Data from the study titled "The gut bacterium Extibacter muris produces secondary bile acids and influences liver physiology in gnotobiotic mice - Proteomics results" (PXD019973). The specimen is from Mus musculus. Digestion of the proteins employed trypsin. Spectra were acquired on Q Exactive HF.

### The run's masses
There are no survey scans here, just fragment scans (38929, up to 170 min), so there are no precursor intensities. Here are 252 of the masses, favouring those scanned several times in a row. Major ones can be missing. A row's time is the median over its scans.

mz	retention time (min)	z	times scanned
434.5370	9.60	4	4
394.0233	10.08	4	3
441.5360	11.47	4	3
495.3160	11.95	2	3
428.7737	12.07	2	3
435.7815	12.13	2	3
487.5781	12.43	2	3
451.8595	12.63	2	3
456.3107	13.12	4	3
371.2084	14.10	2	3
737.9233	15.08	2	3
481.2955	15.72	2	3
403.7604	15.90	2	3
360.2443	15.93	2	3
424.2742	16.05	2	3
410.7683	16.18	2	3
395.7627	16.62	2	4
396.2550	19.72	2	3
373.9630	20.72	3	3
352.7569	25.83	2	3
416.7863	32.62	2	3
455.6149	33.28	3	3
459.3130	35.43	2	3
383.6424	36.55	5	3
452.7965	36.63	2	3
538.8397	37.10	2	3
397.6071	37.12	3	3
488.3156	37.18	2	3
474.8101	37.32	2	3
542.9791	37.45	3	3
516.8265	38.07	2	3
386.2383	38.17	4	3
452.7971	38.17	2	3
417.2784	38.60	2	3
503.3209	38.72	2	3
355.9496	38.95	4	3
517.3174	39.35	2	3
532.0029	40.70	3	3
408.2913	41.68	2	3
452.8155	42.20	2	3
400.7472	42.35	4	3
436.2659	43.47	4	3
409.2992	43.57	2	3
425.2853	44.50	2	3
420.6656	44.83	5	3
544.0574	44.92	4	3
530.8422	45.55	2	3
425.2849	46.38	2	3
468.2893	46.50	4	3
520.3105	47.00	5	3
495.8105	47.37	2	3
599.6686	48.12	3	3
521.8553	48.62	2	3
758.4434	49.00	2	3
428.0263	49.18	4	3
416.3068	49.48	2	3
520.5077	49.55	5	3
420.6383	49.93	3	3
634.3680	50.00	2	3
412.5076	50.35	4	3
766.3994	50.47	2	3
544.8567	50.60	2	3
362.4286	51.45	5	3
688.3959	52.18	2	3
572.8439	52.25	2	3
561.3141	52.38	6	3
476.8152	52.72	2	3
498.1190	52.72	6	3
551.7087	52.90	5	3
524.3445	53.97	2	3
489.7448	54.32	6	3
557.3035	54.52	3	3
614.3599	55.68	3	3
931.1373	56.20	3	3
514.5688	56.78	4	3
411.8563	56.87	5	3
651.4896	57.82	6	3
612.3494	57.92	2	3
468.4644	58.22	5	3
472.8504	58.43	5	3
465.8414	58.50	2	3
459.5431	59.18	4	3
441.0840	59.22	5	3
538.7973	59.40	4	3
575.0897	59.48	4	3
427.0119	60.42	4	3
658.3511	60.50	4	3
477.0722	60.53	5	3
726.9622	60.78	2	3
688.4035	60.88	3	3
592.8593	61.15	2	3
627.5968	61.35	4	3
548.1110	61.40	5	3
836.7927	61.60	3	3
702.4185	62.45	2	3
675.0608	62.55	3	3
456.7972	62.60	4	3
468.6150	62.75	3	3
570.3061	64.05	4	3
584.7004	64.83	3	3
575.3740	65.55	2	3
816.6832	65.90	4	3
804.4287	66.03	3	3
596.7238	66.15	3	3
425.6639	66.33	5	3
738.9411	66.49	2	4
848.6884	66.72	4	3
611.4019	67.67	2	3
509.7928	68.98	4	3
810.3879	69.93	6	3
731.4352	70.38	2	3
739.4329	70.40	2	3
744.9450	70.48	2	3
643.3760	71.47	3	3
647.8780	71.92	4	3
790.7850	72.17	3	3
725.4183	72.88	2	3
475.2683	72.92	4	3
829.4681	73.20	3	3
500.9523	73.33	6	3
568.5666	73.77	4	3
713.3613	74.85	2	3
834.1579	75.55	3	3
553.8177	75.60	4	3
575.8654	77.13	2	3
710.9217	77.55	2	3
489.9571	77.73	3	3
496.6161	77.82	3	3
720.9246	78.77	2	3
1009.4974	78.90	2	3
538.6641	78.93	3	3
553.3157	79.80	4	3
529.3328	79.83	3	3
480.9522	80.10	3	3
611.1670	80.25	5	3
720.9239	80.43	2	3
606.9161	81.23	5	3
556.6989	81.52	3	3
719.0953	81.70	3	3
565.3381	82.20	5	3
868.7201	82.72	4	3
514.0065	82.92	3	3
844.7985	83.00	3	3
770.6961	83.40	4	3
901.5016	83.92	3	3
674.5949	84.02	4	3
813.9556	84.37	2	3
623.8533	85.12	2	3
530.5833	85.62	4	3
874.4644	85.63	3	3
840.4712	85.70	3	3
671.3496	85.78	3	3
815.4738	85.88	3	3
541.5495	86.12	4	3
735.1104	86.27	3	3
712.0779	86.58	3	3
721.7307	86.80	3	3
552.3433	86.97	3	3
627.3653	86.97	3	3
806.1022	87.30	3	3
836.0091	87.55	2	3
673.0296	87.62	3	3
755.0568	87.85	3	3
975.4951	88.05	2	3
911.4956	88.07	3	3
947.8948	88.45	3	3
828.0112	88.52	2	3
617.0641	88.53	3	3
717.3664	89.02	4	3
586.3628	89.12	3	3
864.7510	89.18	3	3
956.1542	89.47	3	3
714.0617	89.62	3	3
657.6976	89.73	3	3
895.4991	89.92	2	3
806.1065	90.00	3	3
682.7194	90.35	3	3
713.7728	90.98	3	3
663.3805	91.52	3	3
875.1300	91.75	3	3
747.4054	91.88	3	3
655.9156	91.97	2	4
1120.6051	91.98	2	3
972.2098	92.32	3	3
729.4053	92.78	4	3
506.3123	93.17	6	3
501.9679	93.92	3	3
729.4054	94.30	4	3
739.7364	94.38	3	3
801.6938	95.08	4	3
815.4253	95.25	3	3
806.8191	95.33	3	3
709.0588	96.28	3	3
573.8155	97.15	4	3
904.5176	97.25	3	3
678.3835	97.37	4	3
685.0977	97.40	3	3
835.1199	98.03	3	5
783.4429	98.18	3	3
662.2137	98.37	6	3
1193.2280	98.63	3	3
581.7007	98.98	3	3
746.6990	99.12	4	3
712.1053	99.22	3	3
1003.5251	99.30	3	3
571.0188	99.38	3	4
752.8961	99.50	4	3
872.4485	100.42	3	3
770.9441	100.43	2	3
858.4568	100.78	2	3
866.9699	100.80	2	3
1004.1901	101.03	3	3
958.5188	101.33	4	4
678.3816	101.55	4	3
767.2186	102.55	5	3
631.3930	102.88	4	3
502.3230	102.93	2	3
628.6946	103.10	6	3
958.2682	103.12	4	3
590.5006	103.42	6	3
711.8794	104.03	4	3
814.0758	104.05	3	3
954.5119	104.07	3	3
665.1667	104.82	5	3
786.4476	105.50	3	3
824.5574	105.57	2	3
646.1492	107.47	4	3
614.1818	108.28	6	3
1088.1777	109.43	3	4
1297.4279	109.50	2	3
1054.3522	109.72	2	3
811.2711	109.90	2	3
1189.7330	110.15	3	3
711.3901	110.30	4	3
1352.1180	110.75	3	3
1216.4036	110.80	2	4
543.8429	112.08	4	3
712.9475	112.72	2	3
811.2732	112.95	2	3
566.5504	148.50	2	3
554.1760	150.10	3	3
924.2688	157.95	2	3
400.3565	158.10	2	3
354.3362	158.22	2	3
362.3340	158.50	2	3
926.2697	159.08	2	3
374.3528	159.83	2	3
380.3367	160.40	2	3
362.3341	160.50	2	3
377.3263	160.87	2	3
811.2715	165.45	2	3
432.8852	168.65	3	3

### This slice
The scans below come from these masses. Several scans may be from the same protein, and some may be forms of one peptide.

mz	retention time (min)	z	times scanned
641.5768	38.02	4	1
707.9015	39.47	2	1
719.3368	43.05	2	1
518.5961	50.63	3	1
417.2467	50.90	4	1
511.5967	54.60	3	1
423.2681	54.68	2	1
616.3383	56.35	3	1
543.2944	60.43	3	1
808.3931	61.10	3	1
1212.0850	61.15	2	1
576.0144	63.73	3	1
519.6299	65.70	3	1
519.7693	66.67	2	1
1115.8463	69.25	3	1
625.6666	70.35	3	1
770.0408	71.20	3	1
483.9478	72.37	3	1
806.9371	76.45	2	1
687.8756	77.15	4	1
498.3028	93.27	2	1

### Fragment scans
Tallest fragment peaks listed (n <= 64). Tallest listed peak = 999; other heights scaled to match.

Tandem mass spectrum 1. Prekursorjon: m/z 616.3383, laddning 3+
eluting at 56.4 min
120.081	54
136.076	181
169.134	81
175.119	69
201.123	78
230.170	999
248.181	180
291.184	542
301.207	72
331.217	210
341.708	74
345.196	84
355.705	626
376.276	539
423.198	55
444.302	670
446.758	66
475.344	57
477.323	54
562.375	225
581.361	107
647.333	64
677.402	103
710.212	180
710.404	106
Identified fragments: 376.276 = y1+ +K[+229.1629] | 475.344 = y2+ +V | 562.375 = y3+ +S | 677.402 = y4+ +D | 331.217 = b1+ +[+229.1629]-T | 444.302 = b2+ +I | 581.361 = b3+ +H | 291.184 = b3++ | 710.404 = b4+ +E | 355.705 = b4++ | 446.758 = b6-H2O++ | 201.123 = int. VT | 230.170 = tag ion
Rank 1: [+229.1629]-TIHEVTEMDSVK[+229.1629] - almost certain

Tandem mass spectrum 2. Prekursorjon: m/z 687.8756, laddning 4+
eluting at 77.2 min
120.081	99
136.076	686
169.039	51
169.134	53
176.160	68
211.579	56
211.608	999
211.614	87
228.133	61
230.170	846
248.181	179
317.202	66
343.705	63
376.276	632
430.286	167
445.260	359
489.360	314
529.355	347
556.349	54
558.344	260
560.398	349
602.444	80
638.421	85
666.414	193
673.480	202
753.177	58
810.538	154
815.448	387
Identified fragments: 376.276 = y1+ +K[+229.1629] | 489.360 = y2+ +L | 560.398 = y3+ +A | 673.480 = y4+ +I | 810.538 = y5+ +H | 317.202 = b1+ +[+229.1629]-S | 445.260 = b2+ +Q | 558.344 = b3+ +I | 815.448 = b5+ +QE | 228.133 = int. VQ | 136.076 = imm. Y | 230.170 = tag ion
Rank 1: [+229.1629]-SQIQEYVDYNGGAGVQHIALK[+229.1629] - highly likely

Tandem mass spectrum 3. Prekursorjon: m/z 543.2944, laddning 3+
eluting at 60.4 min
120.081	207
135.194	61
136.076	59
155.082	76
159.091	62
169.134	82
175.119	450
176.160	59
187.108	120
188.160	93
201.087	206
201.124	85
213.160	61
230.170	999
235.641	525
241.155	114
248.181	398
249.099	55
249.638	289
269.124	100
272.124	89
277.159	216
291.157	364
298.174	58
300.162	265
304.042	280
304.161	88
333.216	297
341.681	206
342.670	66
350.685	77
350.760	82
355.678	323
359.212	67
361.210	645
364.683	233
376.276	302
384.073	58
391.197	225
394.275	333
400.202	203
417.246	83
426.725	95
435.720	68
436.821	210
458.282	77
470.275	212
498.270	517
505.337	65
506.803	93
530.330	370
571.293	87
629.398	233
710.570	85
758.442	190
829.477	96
Identified fragments: 175.119 = y1+ +R | 304.161 = y2+ +E | 417.246 = y3+ +L | 530.330 = y4+ +L | 629.398 = y5+ +V | 758.442 = y6+ +E | 829.477 = y7+ +A | 361.210 = b1+ +[+229.1629]-M | 498.270 = b2+ +H | 249.638 = b2++ | 300.162 = b3++ +T | 364.683 = b4++ +E | 400.202 = b5++ +A | 435.720 = b6++ +A | 291.157 = b3-H2O++ | 355.678 = b4-H2O++ | 391.197 = b5-H2O++ | 333.216 = a1+ | 470.275 = a2+ | 201.087 = int. EA | 213.160 = int. VL | 272.124 = int. EAA | 230.170 = tag ion
Rank 1: [+229.1629]-MHTEAAEVLLER - almost certain

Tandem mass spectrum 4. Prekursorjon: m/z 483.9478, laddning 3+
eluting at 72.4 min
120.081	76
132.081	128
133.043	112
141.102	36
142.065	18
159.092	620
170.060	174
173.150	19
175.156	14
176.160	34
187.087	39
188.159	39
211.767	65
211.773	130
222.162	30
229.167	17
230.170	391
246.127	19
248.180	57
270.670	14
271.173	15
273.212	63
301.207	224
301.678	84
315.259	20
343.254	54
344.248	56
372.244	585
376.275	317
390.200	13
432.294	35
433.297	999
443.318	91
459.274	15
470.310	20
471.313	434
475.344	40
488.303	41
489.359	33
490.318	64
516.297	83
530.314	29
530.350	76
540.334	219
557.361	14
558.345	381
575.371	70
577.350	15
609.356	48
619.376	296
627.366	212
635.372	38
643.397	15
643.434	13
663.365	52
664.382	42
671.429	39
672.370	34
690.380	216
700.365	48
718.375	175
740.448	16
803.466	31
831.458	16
Identified fragments: 376.275 = y1+ +K[+229.1629] | 433.297 = y2+ +G | 619.376 = y3+ +W | 301.207 = b1+ +[+229.1629]-A | 372.244 = b2+ +A | 471.313 = b3+ +V | 558.345 = b4+ +S | 718.375 = b5+ +C[+57.0215] | 831.458 = b6+ +L | 301.678 = y3-NH3++ | 540.334 = b4-H2O+ | 700.365 = b5-H2O+ | 273.212 = a1+ | 344.248 = a2+ | 443.318 = a3+ | 530.350 = a4+ | 690.380 = a5+ | 803.466 = a6+ | 133.043 = imm. C(cam) | 159.092 = imm. W | 230.170 = tag ion
Rank 1: [+229.1629]-AAVSC[+57.0215]LWGK[+229.1629] - almost certain

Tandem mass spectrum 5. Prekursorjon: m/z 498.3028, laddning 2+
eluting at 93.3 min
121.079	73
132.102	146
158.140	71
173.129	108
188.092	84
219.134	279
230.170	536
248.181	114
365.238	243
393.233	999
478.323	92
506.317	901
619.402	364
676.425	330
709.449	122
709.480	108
Identified fragments: 132.102 = y1+ +L | 219.134 = y2+ +S | 393.233 = b1+ +[+229.1629]-Y | 506.317 = b2+ +L | 619.402 = b3+ +L | 676.425 = b4+ +G | 365.238 = a1+ | 478.323 = a2+ | 230.170 = tag ion
Rank 1: [+229.1629]-YLLGTSL - almost certain

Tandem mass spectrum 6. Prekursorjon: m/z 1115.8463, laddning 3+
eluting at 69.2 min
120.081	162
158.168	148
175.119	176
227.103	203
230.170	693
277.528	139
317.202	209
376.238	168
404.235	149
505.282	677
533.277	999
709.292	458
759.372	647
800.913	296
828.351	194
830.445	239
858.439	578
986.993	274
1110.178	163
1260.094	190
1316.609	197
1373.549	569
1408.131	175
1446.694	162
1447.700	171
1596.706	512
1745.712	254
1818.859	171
Identified fragments: 175.119 = y1+ +R | 828.351 = y8+ | 1373.549 = y13+ | 1745.712 = y17+ | 317.202 = b1+ +[+229.1629]-S | 404.235 = b2+ +S | 533.277 = b3+ +E | 759.372 = b5+ +PE | 858.439 = b6+ +V | 800.913 = b12++ | 986.993 = b16++ | 1316.609 = b22-NH3++ | 376.238 = a2+ | 505.282 = a3+ | 830.445 = a6+ | 1110.178 = prec-NH3+++ | 227.103 = int. EP | 120.081 = imm. F | 230.170 = tag ion
Rank 1: [+229.1629]-SSEPEVFVRPQDSIGDEASEEMSSSSSSR - highly likely

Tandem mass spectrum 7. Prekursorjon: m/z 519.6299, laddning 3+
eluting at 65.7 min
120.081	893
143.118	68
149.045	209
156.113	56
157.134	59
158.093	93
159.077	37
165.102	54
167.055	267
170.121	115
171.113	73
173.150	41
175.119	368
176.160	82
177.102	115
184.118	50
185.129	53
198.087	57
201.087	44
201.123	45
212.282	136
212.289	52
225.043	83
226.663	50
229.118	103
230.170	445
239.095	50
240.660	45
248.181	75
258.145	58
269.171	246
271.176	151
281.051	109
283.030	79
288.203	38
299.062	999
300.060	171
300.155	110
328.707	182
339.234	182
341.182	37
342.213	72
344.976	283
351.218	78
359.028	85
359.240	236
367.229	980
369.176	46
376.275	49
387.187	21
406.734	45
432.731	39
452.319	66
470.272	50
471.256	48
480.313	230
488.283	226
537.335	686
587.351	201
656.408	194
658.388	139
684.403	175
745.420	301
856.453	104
Identified fragments: 175.119 = y1+ +R | 288.203 = y2+ +L | 359.240 = y3+ +A | 488.283 = y4+ +E | 587.351 = y5+ +V | 658.388 = y6+ +A | 745.420 = y7+ +S | 367.229 = b1+ +[+229.1629]-H | 184.118 = b1++ | 480.313 = b2+ +L | 240.660 = b2++ | 537.335 = b3+ +G | 269.171 = b3++ | 684.403 = b4+ +F | 406.734 = b5++ +Q | 158.093 = y1-NH3+ | 271.176 = y2-NH3+ | 342.213 = y3-NH3+ | 470.272 = y4-H2O+ | 471.256 = y4-NH3+ | 856.453 = y8-NH3+ | 339.234 = a1+ | 452.319 = a2+ | 656.408 = a4+ | 143.118 = int. LG-CO | 157.134 = int. AL-CO | 159.077 = int. SA | 171.113 = int. LG | 185.129 = int. AL | 201.087 = int. EA | 201.123 = int. VE-CO | 229.118 = int. VE | 258.145 = int. SAV | 300.155 = int. AVE | 387.187 = int. SAVE | 120.081 = imm. F | 230.170 = tag ion
Rank 1: [+229.1629]-HLGFQSAVEALR - almost certain

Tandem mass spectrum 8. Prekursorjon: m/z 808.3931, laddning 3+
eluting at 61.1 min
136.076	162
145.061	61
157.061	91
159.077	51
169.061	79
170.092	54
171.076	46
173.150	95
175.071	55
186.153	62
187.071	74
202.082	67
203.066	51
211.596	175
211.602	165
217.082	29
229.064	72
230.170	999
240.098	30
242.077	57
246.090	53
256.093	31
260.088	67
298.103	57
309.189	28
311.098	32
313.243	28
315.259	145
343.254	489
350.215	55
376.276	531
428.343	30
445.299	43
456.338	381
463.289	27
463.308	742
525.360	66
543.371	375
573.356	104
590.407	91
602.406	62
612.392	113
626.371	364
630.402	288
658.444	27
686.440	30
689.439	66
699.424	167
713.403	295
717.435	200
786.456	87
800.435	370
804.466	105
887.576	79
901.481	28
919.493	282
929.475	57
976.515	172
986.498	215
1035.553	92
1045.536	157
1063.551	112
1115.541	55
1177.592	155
Identified fragments: 376.276 = y1+ +K[+229.1629] | 463.308 = y2+ +S | 626.371 = y3+ +Y | 713.403 = y4+ +S | 800.435 = y5+ +S | 929.475 = y6+ +E | 986.498 = y7+ +G | 1115.541 = y8+ +E | 343.254 = b1+ +[+229.1629]-I | 456.338 = b2+ +I | 543.371 = b3+ +S | 630.402 = b4+ +S | 717.435 = b5+ +S | 804.466 = b6+ +S | 919.493 = b7+ +D | 976.515 = b8+ +G | 1063.551 = b9+ +S | 1177.592 = b10+ +N | 445.299 = y2-H2O+ | 525.360 = b3-H2O+ | 612.392 = b4-H2O+ | 699.424 = b5-H2O+ | 786.456 = b6-H2O+ | 901.481 = b7-H2O+ | 1045.536 = b9-H2O+ | 315.259 = a1+ | 428.343 = a2+ | 602.406 = a4+ | 689.439 = a5+ | 1035.553 = a9+ | 145.061 = int. GS | 157.061 = int. SS-H2O | 159.077 = int. EG-CO | 169.061 = int. EG-H2O | 175.071 = int. SS | 187.071 = int. EG | 202.082 = int. SN | 203.066 = int. SD | 217.082 = int. ES | 242.077 = int. SDG-H2O | 246.090 = int. NM | 260.088 = int. SDG | 136.076 = imm. Y | 230.170 = tag ion
Rank 1: [+229.1629]-IISSSSDGSNMEGESSYSK[+229.1629] - almost certain

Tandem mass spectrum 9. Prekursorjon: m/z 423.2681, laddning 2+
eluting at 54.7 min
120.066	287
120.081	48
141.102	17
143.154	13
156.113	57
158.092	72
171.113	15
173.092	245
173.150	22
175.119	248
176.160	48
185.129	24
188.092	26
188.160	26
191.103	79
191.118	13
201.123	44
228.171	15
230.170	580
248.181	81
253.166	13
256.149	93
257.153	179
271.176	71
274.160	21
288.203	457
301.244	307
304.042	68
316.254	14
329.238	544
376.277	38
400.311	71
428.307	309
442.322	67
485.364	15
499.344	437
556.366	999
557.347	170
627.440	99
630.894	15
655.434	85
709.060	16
Identified fragments: 120.066 = y1+ +T | 191.103 = y2+ +A | 329.238 = b1+ +[+229.1629]-V | 428.307 = b2+ +V | 499.344 = b3+ +A | 556.366 = b4+ +G | 655.434 = b5+ +V | 173.092 = y2-H2O+ | 301.244 = a1+ | 400.311 = a2+ | 627.440 = a5+ | 171.113 = int. VA | 230.170 = tag ion
Rank 1: [+229.1629]-VVAGVAT - almost certain

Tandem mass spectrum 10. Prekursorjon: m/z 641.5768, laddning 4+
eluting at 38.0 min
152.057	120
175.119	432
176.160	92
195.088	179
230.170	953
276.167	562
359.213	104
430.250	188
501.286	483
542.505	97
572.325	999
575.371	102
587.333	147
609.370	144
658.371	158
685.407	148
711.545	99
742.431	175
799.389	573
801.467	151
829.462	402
Identified fragments: 175.119 = y1+ +R | 276.167 = y2+ +T | 799.389 = y12++ | 359.213 = b1+ +[+229.1629]-E | 430.250 = b2+ +A | 501.286 = b3+ +A | 572.325 = b4+ +A | 685.407 = b5+ +L | 742.431 = b6+ +G | 829.462 = b7+ +S | 801.467 = a7+ | 195.088 = int. HG | 230.170 = tag ion
Rank 1: [+229.1629]-EAAALGSHGSC[+57.0215]SSEVEK[+229.1629]ETR - almost certain

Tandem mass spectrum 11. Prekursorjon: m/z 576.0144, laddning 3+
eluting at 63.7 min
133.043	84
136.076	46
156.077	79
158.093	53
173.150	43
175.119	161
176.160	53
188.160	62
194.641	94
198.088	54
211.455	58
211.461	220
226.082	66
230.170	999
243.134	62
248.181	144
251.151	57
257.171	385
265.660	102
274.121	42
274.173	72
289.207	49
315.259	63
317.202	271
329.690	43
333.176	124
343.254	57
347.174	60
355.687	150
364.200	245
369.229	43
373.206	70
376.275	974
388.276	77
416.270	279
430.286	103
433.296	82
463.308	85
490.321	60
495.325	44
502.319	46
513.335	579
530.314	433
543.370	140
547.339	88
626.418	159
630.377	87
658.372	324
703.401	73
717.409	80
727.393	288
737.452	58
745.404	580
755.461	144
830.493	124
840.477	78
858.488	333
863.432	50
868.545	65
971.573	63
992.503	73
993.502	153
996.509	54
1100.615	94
Identified fragments: 376.275 = y1+ +K[+229.1629] | 513.335 = y2+ +H | 257.171 = y2++ | 626.418 = y3+ +L | 755.461 = y4+ +E | 868.545 = y5+ +L | 317.202 = b1+ +[+229.1629]-S | 416.270 = b2+ +V | 530.314 = b3+ +N | 658.372 = b4+ +Q | 745.404 = b5+ +S | 858.488 = b6+ +L | 971.573 = b7+ +L | 1100.615 = b8+ +E | 495.325 = y2-H2O+ | 737.452 = y4-H2O+ | 369.229 = y4-H2O++ | 727.393 = b5-H2O+ | 840.477 = b6-H2O+ | 289.207 = a1+ | 388.276 = a2+ | 502.319 = a3+ | 630.377 = a4+ | 717.409 = a5+ | 830.493 = a6+ | 243.134 = int. LE | 251.151 = int. LH | 230.170 = tag ion
Rank 1: [+229.1629]-SVNQSLLELHK[+229.1629] - almost certain

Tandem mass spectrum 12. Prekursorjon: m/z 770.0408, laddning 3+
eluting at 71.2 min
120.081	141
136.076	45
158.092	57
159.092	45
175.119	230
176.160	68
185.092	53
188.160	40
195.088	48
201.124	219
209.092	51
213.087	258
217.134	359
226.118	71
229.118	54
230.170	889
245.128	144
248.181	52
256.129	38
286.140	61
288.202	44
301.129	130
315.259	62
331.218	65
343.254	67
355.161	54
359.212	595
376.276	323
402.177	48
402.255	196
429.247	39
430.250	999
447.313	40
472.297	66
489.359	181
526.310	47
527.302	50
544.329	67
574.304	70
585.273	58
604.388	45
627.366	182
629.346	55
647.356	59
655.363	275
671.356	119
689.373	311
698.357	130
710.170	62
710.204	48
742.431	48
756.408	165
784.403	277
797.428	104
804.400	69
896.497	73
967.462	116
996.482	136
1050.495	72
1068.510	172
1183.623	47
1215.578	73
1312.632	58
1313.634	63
Identified fragments: 175.119 = y1+ +R | 288.202 = y2+ +L | 526.310 = y4+ +HT | 689.373 = y5+ +Y | 804.400 = y6+ +D | 967.462 = y7+ +Y | 1068.510 = y8+ +T | 1215.578 = y9+ +F | 1312.632 = y10+ +P | 359.212 = b1+ +[+229.1629]-E | 430.250 = b2+ +A | 527.302 = b3+ +P | 655.363 = b4+ +Q | 784.403 = b5+ +E | 996.482 = b7+ +PD | 158.092 = y1-NH3+ | 671.356 = y5-H2O+ | 1050.495 = y8-H2O+ | 331.218 = a1+ | 402.255 = a2+ | 627.366 = a4+ | 756.408 = a5+ | 185.092 = int. PD-CO | 213.087 = int. PD | 217.134 = int. PF-CO | 226.118 = int. PQ | 245.128 = int. PF | 301.129 = int. YH | 355.161 = int. PQE | 402.177 = int. YHT | 120.081 = imm. F | 136.076 = imm. Y | 230.170 = tag ion | 1313.634 = y10+ 13C
Rank 1: [+229.1629]-EAPQEPDPFTYDYHTLR - almost certain

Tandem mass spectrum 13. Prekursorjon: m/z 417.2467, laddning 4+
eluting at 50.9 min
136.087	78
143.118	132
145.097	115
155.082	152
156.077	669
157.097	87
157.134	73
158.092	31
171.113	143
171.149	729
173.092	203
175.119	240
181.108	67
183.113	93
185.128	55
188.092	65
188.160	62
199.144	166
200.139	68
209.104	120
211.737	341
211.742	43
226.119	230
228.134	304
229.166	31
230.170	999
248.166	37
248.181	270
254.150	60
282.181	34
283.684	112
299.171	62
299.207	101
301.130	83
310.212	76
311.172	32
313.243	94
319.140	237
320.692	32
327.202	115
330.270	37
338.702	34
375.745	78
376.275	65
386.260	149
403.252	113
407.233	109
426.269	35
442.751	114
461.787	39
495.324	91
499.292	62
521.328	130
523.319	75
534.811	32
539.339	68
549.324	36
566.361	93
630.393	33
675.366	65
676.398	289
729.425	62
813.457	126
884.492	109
Identified fragments: 156.077 = y1+ +H | 319.140 = y2+ +Y | 676.398 = y3+ +K[+229.1629] | 338.702 = y3++ | 813.457 = y4+ +H | 407.233 = y4++ | 884.492 = y5+ +A | 442.751 = y5++ | 499.292 = y6++ +L | 534.811 = y7++ +A | 199.144 = b2+ +VV | 327.202 = b4+ +AG | 426.269 = b5+ +V | 301.130 = y2-H2O+ | 171.149 = a2+ | 299.207 = a4+ | 228.134 = int. VAG | 299.171 = int. AGVA | 566.361 = int. AHK[+229.1629] | 729.425 = int. AHK[+229.1629]Y | 230.170 = tag ion
Rank 1: VVAGVATALAHK[+229.1629]YH - almost certain

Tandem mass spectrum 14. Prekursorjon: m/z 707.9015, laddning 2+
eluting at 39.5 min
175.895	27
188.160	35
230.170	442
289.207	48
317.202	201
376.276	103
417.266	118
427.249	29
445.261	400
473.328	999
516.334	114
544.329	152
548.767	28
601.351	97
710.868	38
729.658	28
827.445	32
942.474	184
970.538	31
Identified fragments: 376.276 = y1+ +K[+229.1629] | 473.328 = y2+ +P | 970.538 = y7+ | 317.202 = b1+ +[+229.1629]-S | 445.261 = b2+ +Q | 544.329 = b3+ +V | 601.351 = b4+ +G | 827.445 = b6+ +PE | 942.474 = b7+ +D | 427.249 = b2-H2O+ | 289.207 = a1+ | 417.266 = a2+ | 516.334 = a3+ | 230.170 = tag ion
Rank 1: [+229.1629]-SQVGPEDPK[+229.1629] - almost certain

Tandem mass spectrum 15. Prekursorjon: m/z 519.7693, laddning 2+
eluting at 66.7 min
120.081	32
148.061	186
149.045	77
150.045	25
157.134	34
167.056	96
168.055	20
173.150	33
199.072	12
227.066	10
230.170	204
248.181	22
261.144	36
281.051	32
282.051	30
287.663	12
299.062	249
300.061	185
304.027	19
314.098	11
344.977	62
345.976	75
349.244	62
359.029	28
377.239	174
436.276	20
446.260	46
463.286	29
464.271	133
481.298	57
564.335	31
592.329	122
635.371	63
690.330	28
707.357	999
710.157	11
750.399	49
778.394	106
Identified fragments: 148.061 = y1+ +E | 261.144 = y2+ +L | 377.239 = b1+ +[+229.1629]-F | 464.271 = b2+ +S | 592.329 = b3+ +Q | 707.357 = b4+ +D | 778.394 = b5+ +A | 446.260 = b2-H2O+ | 690.330 = b4-NH3+ | 349.244 = a1+ | 436.276 = a2+ | 564.335 = a3+ | 750.399 = a5+ | 120.081 = imm. F | 230.170 = tag ion
Rank 1: [+229.1629]-FSQDALE - almost certain

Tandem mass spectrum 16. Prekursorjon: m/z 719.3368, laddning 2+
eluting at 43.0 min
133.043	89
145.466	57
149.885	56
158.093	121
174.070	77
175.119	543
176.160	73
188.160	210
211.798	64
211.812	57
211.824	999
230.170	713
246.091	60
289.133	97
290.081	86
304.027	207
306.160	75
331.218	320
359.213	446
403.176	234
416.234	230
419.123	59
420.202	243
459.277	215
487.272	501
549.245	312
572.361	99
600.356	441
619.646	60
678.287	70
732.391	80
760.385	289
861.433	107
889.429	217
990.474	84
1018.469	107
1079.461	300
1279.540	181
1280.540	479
Identified fragments: 175.119 = y1+ +R | 306.160 = y2+ +M | 420.202 = y3+ +N | 549.245 = y4+ +E | 678.287 = y5+ +E | 1079.461 = y9+ | 359.213 = b1+ +[+229.1629]-E | 416.234 = b2+ +G | 487.272 = b3+ +A | 600.356 = b4+ +L | 760.385 = b5+ +C[+57.0215] | 889.429 = b6+ +E | 1018.469 = b7+ +E | 158.093 = y1-NH3+ | 289.133 = y2-NH3+ | 403.176 = y3-NH3+ | 331.218 = a1+ | 459.277 = a3+ | 572.361 = a4+ | 732.391 = a5+ | 861.433 = a6+ | 990.474 = a7+ | 246.091 = int. NM | 290.081 = int. C[+57.0215]E | 419.123 = int. C[+57.0215]EE | 133.043 = imm. C(cam) | 230.170 = tag ion
Rank 1: [+229.1629]-EGALC[+57.0215]EENMR - almost certain

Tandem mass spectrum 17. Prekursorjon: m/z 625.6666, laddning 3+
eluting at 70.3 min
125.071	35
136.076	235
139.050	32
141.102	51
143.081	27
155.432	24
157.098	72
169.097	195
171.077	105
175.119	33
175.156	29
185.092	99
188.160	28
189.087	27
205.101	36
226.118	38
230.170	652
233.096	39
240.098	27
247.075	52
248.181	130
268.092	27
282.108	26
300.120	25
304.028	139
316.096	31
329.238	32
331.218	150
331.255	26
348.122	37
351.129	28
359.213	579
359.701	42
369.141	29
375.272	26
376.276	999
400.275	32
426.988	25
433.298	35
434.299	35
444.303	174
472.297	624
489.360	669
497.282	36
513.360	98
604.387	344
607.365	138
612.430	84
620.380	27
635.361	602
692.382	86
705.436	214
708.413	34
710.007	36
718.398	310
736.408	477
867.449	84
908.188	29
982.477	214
Identified fragments: 376.276 = y1+ +K[+229.1629] | 489.360 = y2+ +I | 604.387 = y3+ +D | 705.436 = y4+ +T | 359.213 = b1+ +[+229.1629]-E | 472.297 = b2+ +I | 635.361 = b3+ +Y | 736.408 = b4+ +T | 867.449 = b5+ +M | 982.477 = b6+ +D | 718.398 = b4-H2O+ | 331.218 = a1+ | 444.303 = a2+ | 607.365 = a3+ | 708.413 = a4+ | 171.077 = int. ST-H2O | 189.087 = int. ST | 205.101 = int. TM-CO | 233.096 = int. TM | 247.075 = int. MD | 348.122 = int. TMD | 136.076 = imm. Y | 230.170 = tag ion
Rank 1: [+229.1629]-EIYTMDSTTDIK[+229.1629] - almost certain

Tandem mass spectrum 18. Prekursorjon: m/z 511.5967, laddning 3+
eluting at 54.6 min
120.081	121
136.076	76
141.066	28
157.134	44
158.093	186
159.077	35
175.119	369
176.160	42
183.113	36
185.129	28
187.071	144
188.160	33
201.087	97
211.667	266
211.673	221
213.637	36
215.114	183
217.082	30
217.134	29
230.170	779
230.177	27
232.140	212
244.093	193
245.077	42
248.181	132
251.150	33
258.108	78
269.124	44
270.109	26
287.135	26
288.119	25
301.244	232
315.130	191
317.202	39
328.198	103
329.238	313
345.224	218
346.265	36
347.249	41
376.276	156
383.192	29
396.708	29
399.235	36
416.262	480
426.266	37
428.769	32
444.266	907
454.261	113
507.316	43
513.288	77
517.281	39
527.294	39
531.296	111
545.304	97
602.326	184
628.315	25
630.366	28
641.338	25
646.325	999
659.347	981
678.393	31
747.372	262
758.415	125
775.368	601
Identified fragments: 175.119 = y1+ +R | 232.140 = y2+ +G | 345.224 = y3+ +L | 416.262 = y4+ +A | 545.304 = y5+ +E | 602.326 = y6+ +G | 659.347 = y7+ +G | 758.415 = y8+ +V | 329.238 = b1+ +[+229.1629]-V | 444.266 = b2+ +N[+0.9840] | 531.296 = b3+ +S | 646.325 = b4+ +D | 775.368 = b5+ +E | 158.093 = y1-NH3+ | 215.114 = y2-NH3+ | 328.198 = y3-NH3+ | 399.235 = y4-NH3+ | 527.294 = y5-H2O+ | 641.338 = y7-H2O+ | 513.288 = b3-H2O+ | 628.315 = b4-H2O+ | 301.244 = a1+ | 747.372 = a5+ | 157.134 = int. AL-CO | 159.077 = int. GE-CO | 185.129 = int. AL | 187.071 = int. GE | 201.087 = int. EA | 217.082 = int. DE-CO | 244.093 = int. GGE | 245.077 = int. DE | 258.108 = int. GEA | 315.130 = int. GGEA | 230.170 = tag ion
Rank 1: [+229.1629]-VN[+0.9840]SDEVGGEALGR - almost certain

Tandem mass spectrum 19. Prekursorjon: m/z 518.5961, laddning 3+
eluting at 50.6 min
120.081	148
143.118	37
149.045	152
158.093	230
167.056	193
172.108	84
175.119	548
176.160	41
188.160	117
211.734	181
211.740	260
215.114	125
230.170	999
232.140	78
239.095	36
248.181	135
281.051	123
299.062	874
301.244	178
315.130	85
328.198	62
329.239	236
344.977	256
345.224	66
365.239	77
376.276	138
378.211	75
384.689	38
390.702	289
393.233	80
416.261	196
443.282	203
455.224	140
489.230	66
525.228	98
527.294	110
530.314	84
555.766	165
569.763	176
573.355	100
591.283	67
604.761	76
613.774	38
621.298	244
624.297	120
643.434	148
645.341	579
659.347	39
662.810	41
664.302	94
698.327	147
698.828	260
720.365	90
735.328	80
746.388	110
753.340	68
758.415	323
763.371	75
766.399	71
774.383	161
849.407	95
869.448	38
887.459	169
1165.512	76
Compared with scan 18, this peptide measures about 21.00 Da heavier. The peaks in common include scan 18's b1+, y1+, y2+, y3+, y4+, y7+ and y8+.
Identified fragments: 175.119 = y1+ +R | 232.140 = y2+ +G | 345.224 = y3+ +L | 416.261 = y4+ +A | 659.347 = y7+ +GGE | 758.415 = y8+ +V | 455.224 = y9++ +E[+21.9819] | 329.239 = b1+ +[+229.1629]-V | 443.282 = b2+ +N | 530.314 = b3+ +S | 645.341 = b4+ +D | 158.093 = y1-NH3+ | 215.114 = y2-NH3+ | 328.198 = y3-NH3+ | 527.294 = y5-H2O+ | 604.761 = y12-NH3++ | 301.244 = a1+ | 315.130 = int. GGEA | 230.170 = tag ion
Rank 1: [+229.1629]-VNSDEVGGEALGR with a sodium ion in place of a proton (+21.982 Da) (unlocalised) - highly likely

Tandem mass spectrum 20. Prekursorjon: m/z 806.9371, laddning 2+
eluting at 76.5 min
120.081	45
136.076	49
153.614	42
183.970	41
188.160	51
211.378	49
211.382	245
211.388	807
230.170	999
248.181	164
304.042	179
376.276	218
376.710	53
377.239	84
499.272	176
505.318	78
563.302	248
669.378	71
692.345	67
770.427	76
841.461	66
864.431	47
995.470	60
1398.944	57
Identified fragments: 376.276 = y1+ +K[+229.1629] | 505.318 = y2+ +E | 377.239 = b1+ +[+229.1629]-F | 563.302 = b3+ +AD | 692.345 = b4+ +E | 864.431 = b6+ +TA | 995.470 = b7+ +M | 120.081 = imm. F | 230.170 = tag ion
Rank 1: [+229.1629]-FADETAMLEK[+229.1629] - almost certain

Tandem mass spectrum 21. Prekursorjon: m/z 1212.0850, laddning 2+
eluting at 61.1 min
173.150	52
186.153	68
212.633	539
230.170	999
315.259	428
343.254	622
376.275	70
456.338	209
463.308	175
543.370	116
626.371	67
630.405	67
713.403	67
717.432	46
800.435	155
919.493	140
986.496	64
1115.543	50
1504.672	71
Same neutral mass as scan 8, at another charge and at about the same time. Recurring here: that scan's b7+, y1+, y2+, y3+, y4+, y5+, y7+ and y8+.
Identified fragments: 376.275 = y1+ +K[+229.1629] | 463.308 = y2+ +S | 626.371 = y3+ +Y | 713.403 = y4+ +S | 800.435 = y5+ +S | 986.496 = y7+ +GE | 1115.543 = y8+ +E | 1504.672 = y12+ | 343.254 = b1+ +[+229.1629]-I | 456.338 = b2+ +I | 543.370 = b3+ +S | 630.405 = b4+ +S | 717.432 = b5+ +S | 919.493 = b7+ +SD | 315.259 = a1+ | 230.170 = tag ion
Rank 1: [+229.1629]-IISSSSDGSNMEGESSYSK[+229.1629] - almost certain

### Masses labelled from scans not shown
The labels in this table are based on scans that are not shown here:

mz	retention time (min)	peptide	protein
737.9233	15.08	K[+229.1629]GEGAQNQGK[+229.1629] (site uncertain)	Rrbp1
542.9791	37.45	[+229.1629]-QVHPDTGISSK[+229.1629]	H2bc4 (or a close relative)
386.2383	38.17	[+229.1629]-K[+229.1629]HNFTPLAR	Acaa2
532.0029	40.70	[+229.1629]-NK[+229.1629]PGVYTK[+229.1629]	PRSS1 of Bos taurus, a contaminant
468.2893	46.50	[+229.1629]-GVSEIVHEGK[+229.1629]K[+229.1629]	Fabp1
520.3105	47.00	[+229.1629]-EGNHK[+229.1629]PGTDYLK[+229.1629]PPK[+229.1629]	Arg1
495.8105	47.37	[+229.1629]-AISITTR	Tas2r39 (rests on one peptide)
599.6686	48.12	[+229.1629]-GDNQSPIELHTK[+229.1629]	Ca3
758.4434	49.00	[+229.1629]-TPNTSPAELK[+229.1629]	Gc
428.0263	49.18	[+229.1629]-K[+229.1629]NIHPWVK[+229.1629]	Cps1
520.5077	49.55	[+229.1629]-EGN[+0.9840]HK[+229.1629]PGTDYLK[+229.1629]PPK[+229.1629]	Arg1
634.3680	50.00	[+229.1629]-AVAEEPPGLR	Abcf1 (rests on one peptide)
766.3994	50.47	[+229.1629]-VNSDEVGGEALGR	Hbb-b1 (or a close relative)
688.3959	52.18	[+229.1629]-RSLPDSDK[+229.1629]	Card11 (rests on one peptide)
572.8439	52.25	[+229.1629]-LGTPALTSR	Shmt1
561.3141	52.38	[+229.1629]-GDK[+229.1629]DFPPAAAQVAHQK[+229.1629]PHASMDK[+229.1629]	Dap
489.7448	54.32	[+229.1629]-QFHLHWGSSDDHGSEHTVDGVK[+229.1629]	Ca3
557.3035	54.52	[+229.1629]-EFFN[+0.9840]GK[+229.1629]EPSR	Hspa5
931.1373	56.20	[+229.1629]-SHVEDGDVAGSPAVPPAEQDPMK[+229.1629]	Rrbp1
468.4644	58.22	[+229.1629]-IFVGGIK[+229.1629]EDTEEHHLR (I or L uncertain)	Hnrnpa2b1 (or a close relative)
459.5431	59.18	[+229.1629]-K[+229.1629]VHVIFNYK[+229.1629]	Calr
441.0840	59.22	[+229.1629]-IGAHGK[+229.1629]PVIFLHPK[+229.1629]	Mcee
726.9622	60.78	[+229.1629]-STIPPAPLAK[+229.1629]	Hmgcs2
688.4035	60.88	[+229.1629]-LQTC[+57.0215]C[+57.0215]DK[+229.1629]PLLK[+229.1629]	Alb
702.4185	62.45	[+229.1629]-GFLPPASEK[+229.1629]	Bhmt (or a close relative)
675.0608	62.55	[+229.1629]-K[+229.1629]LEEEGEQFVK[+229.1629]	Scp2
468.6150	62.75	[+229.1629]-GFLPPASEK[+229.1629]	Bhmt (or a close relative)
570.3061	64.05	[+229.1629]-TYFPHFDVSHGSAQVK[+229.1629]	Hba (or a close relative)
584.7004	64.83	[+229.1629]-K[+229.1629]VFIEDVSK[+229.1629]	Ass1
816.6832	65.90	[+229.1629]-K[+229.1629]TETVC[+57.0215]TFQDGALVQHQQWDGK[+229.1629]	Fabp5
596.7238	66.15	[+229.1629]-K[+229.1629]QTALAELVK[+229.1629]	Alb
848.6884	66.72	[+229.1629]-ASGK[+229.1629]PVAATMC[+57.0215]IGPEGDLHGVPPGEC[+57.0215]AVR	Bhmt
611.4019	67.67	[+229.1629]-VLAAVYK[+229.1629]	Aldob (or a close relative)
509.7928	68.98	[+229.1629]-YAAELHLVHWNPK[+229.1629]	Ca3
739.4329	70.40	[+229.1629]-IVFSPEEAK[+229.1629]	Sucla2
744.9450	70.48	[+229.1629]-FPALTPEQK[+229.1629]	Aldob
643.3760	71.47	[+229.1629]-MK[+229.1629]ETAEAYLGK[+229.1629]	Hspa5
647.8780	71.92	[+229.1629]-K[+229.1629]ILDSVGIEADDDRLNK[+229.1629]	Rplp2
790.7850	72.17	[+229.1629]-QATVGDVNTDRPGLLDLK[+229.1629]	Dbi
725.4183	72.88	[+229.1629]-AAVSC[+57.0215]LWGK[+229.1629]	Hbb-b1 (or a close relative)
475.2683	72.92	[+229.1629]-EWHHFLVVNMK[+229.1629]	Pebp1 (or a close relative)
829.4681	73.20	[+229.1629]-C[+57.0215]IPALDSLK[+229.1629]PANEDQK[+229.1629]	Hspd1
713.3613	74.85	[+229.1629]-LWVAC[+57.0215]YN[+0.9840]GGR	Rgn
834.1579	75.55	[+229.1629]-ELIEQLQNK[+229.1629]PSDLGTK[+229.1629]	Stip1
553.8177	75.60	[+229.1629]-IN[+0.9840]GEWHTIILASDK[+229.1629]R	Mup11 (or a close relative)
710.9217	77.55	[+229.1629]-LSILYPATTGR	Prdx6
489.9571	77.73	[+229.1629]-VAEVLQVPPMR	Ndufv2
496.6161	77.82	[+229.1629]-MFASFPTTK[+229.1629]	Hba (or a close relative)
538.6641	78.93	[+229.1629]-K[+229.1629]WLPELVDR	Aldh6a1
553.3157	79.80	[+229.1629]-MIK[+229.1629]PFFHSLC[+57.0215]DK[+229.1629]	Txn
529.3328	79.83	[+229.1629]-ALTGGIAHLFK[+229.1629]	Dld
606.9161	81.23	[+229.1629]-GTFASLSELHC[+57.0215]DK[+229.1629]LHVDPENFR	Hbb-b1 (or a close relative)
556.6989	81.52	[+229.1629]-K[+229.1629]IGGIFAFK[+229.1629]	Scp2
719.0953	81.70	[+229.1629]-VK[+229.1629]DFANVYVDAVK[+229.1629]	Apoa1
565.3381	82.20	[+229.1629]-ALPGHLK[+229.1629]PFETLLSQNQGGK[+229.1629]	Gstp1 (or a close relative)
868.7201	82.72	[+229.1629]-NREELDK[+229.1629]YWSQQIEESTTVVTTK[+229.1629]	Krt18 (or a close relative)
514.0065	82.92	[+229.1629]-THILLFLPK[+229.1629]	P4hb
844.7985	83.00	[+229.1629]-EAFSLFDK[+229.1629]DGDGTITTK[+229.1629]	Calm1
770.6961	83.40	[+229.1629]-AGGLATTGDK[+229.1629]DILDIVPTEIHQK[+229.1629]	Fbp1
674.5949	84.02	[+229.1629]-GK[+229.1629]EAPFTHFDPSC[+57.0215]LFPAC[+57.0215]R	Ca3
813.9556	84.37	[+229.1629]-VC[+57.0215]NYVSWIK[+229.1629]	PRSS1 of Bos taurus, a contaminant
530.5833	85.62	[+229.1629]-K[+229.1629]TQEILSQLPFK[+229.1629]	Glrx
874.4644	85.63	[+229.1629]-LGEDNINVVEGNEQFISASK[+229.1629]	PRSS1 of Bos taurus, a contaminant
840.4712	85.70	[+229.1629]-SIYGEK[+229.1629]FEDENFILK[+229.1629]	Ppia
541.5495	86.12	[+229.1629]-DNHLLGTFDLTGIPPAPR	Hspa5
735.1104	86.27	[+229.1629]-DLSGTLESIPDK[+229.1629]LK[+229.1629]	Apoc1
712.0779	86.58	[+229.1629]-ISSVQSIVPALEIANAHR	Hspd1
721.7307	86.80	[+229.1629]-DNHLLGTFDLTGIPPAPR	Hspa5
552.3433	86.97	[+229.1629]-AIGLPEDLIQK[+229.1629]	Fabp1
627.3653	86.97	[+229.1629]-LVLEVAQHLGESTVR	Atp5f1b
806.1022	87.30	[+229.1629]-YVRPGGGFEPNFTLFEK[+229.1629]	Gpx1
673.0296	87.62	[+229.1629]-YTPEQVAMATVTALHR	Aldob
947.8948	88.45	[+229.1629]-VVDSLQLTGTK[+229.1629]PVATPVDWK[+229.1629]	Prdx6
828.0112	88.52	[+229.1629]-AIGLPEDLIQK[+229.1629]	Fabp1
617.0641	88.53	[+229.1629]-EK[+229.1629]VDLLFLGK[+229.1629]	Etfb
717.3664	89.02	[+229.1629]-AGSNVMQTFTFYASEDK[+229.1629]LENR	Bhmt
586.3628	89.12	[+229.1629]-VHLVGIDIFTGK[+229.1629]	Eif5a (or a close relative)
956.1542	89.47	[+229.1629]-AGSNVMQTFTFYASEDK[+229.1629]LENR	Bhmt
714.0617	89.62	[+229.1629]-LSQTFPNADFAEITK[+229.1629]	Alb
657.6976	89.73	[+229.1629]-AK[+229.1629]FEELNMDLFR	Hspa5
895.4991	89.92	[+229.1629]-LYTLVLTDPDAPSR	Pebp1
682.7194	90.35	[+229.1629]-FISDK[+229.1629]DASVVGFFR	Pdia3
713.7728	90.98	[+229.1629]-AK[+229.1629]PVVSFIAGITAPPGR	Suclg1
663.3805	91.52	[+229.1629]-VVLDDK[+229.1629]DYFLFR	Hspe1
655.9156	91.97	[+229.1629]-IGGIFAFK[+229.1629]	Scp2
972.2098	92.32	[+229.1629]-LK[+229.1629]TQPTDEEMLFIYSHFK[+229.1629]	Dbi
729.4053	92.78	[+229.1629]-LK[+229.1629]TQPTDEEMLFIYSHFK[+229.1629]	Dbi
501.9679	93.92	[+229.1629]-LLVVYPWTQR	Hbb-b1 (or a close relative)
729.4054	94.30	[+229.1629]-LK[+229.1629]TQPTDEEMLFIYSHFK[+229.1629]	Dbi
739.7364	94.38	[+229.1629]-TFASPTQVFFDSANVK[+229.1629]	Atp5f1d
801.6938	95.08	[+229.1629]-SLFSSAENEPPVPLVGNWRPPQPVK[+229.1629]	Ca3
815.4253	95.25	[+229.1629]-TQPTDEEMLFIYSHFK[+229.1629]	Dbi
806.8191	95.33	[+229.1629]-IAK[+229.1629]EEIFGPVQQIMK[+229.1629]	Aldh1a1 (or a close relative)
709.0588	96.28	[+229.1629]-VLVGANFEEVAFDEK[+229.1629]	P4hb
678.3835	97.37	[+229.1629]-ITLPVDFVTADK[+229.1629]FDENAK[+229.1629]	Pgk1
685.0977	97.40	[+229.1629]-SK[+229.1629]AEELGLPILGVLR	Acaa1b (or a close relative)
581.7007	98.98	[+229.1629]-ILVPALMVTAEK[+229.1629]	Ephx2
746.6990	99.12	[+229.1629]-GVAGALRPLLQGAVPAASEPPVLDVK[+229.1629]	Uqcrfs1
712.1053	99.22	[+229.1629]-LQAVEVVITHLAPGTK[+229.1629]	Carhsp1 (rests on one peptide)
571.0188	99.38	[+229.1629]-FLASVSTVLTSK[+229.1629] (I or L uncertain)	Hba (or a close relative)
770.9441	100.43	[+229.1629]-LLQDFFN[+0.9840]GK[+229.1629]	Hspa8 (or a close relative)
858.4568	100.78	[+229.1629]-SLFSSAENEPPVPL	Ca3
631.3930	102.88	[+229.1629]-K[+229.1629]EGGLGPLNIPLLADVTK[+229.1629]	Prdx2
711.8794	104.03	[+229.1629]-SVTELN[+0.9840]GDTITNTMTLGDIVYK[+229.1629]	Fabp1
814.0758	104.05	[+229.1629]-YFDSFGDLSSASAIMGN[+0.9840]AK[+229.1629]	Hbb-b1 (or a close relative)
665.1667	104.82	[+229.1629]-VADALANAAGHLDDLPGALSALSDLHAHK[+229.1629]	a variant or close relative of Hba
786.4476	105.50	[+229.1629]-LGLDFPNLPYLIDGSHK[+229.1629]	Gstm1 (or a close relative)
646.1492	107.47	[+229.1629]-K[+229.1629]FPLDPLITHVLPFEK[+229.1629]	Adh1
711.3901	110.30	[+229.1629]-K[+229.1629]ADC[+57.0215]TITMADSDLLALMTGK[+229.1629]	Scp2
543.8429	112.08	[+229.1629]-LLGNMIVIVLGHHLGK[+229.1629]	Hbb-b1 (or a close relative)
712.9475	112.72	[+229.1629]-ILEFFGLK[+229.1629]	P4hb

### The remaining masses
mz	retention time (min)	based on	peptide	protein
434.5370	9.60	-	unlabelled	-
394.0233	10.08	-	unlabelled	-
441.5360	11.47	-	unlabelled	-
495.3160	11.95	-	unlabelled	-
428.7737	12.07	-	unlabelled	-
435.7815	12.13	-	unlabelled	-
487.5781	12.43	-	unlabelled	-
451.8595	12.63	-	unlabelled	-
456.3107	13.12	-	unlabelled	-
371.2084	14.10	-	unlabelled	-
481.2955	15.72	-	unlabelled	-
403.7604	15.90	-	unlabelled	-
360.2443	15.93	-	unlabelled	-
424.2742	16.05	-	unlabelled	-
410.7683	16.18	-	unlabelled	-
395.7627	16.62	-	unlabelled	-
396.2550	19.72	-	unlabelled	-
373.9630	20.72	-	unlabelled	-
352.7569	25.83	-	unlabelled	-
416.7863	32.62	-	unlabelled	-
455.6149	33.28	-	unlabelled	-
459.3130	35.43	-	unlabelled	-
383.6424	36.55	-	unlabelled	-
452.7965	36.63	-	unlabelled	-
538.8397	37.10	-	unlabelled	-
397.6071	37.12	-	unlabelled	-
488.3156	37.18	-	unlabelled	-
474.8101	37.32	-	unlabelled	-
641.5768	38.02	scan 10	[+229.1629]-EAAALGSHGSC[+57.0215]SSEVEK[+229.1629]ETR	Atp6v1g1
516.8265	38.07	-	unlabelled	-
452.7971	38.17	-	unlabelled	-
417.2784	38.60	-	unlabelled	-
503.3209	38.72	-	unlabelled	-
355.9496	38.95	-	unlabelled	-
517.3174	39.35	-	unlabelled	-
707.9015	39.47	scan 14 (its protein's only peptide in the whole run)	[+229.1629]-SQVGPEDPK[+229.1629]	Ogfr (rests on one peptide)
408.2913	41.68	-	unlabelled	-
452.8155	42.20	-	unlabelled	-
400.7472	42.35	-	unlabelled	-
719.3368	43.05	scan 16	[+229.1629]-EGALC[+57.0215]EENMR	Eef2
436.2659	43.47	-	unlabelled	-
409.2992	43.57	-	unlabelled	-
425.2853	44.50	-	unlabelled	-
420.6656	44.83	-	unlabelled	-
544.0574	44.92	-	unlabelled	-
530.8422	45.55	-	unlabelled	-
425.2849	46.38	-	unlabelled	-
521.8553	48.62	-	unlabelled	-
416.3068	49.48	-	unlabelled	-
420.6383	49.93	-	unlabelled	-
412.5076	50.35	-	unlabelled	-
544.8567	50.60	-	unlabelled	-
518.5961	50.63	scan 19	[+229.1629]-VNSDEVGGEALGR with a sodium ion in place of a proton (+21.982 Da); the site is not settled	Hbb-b1 (or a close relative)
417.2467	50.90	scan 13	VVAGVATALAHK[+229.1629]YH	Hbb-b1 (or a close relative)
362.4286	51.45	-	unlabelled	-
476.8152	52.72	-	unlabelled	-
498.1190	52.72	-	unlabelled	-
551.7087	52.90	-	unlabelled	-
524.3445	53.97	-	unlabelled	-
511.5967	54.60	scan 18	[+229.1629]-VN[+0.9840]SDEVGGEALGR	Hbb-b1 (or a close relative)
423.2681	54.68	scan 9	[+229.1629]-VVAGVAT	Hbb-b1 (or a close relative)
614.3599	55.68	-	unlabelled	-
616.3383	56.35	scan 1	[+229.1629]-TIHEVTEMDSVK[+229.1629]	Eppk1
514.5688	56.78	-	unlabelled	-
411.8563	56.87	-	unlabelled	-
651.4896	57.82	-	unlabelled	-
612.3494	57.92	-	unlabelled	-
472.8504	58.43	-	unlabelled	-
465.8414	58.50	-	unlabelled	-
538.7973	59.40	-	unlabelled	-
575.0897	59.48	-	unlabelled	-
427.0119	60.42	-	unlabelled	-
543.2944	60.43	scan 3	[+229.1629]-MHTEAAEVLLER	Hibch
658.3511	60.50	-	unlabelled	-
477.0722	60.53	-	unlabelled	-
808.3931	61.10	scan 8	[+229.1629]-IISSSSDGSNMEGESSYSK[+229.1629]	Svs4
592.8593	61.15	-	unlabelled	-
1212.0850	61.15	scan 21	[+229.1629]-IISSSSDGSNMEGESSYSK[+229.1629]	Svs4
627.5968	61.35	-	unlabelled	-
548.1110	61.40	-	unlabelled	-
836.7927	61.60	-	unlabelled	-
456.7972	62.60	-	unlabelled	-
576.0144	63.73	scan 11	[+229.1629]-SVNQSLLELHK[+229.1629]	Fth1
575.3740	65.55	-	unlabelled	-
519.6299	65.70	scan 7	[+229.1629]-HLGFQSAVEALR	a variant or close relative of Khk
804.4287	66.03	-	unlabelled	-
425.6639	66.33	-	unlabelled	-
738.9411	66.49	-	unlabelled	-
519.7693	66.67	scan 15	[+229.1629]-FSQDALE	Svs4
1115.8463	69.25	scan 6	[+229.1629]-SSEPEVFVRPQDSIGDEASEEMSSSSSSR	Svs4
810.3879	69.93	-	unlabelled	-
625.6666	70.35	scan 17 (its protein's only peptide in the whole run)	[+229.1629]-EIYTMDSTTDIK[+229.1629]	Lamp1 (rests on one peptide)
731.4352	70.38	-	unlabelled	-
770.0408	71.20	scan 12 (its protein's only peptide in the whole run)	[+229.1629]-EAPQEPDPFTYDYHTLR	Fxyd1 (rests on one peptide)
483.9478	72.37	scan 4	[+229.1629]-AAVSC[+57.0215]LWGK[+229.1629]	Hbb-b1 (or a close relative)
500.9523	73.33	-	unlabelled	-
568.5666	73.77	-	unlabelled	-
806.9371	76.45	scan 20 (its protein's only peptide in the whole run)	[+229.1629]-FADETAMLEK[+229.1629]	Prorsd1 (rests on one peptide)
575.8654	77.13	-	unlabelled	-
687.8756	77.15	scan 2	[+229.1629]-SQIQEYVDYNGGAGVQHIALK[+229.1629]	Hpd
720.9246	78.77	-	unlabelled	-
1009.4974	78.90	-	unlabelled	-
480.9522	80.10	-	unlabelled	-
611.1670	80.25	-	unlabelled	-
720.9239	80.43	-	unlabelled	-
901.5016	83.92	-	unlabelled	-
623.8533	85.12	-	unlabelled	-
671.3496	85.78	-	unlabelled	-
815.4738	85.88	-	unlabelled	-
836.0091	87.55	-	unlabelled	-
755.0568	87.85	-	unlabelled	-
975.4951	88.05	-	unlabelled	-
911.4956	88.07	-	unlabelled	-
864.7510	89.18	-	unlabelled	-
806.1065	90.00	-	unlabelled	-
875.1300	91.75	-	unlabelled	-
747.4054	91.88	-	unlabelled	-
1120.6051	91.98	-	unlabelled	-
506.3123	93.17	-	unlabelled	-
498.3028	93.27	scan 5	[+229.1629]-YLLGTSL	Ass1
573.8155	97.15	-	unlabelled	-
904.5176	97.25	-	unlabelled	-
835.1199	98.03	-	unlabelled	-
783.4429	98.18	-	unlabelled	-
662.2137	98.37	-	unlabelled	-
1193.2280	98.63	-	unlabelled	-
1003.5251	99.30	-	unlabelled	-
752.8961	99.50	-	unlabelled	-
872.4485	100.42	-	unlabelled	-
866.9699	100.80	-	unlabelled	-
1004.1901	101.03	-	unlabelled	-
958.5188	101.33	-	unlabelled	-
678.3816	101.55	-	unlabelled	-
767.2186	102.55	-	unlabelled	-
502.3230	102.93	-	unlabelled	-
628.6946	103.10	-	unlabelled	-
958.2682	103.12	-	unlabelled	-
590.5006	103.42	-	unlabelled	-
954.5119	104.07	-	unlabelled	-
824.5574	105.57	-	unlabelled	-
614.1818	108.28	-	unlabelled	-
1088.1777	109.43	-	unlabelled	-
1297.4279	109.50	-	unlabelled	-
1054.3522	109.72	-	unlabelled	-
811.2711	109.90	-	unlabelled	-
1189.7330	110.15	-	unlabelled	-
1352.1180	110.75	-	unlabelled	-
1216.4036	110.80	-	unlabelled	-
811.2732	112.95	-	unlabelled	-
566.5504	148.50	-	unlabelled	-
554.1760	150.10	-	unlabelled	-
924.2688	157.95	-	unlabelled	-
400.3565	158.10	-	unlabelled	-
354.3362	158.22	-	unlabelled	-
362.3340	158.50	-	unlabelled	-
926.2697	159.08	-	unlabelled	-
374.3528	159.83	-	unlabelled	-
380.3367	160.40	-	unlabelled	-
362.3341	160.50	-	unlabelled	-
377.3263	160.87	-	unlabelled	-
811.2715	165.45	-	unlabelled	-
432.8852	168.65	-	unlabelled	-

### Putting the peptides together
- Scans 4, 9, 13, 18 and 19: 4 peptides of Hemoglobin subunit beta-1 (Hbb-b1, P02088). These scans cover residues 10-31 and 134-147 of its 147 residues. 2 of the peptides could also come from a close relative.
- Scans 6, 8, 15 and 21: 3 peptides of Seminal vesicle secretory protein 4 (Svs4, P18419). These scans cover residues 50-78, 83-101 and 107-113 of its 113 residues.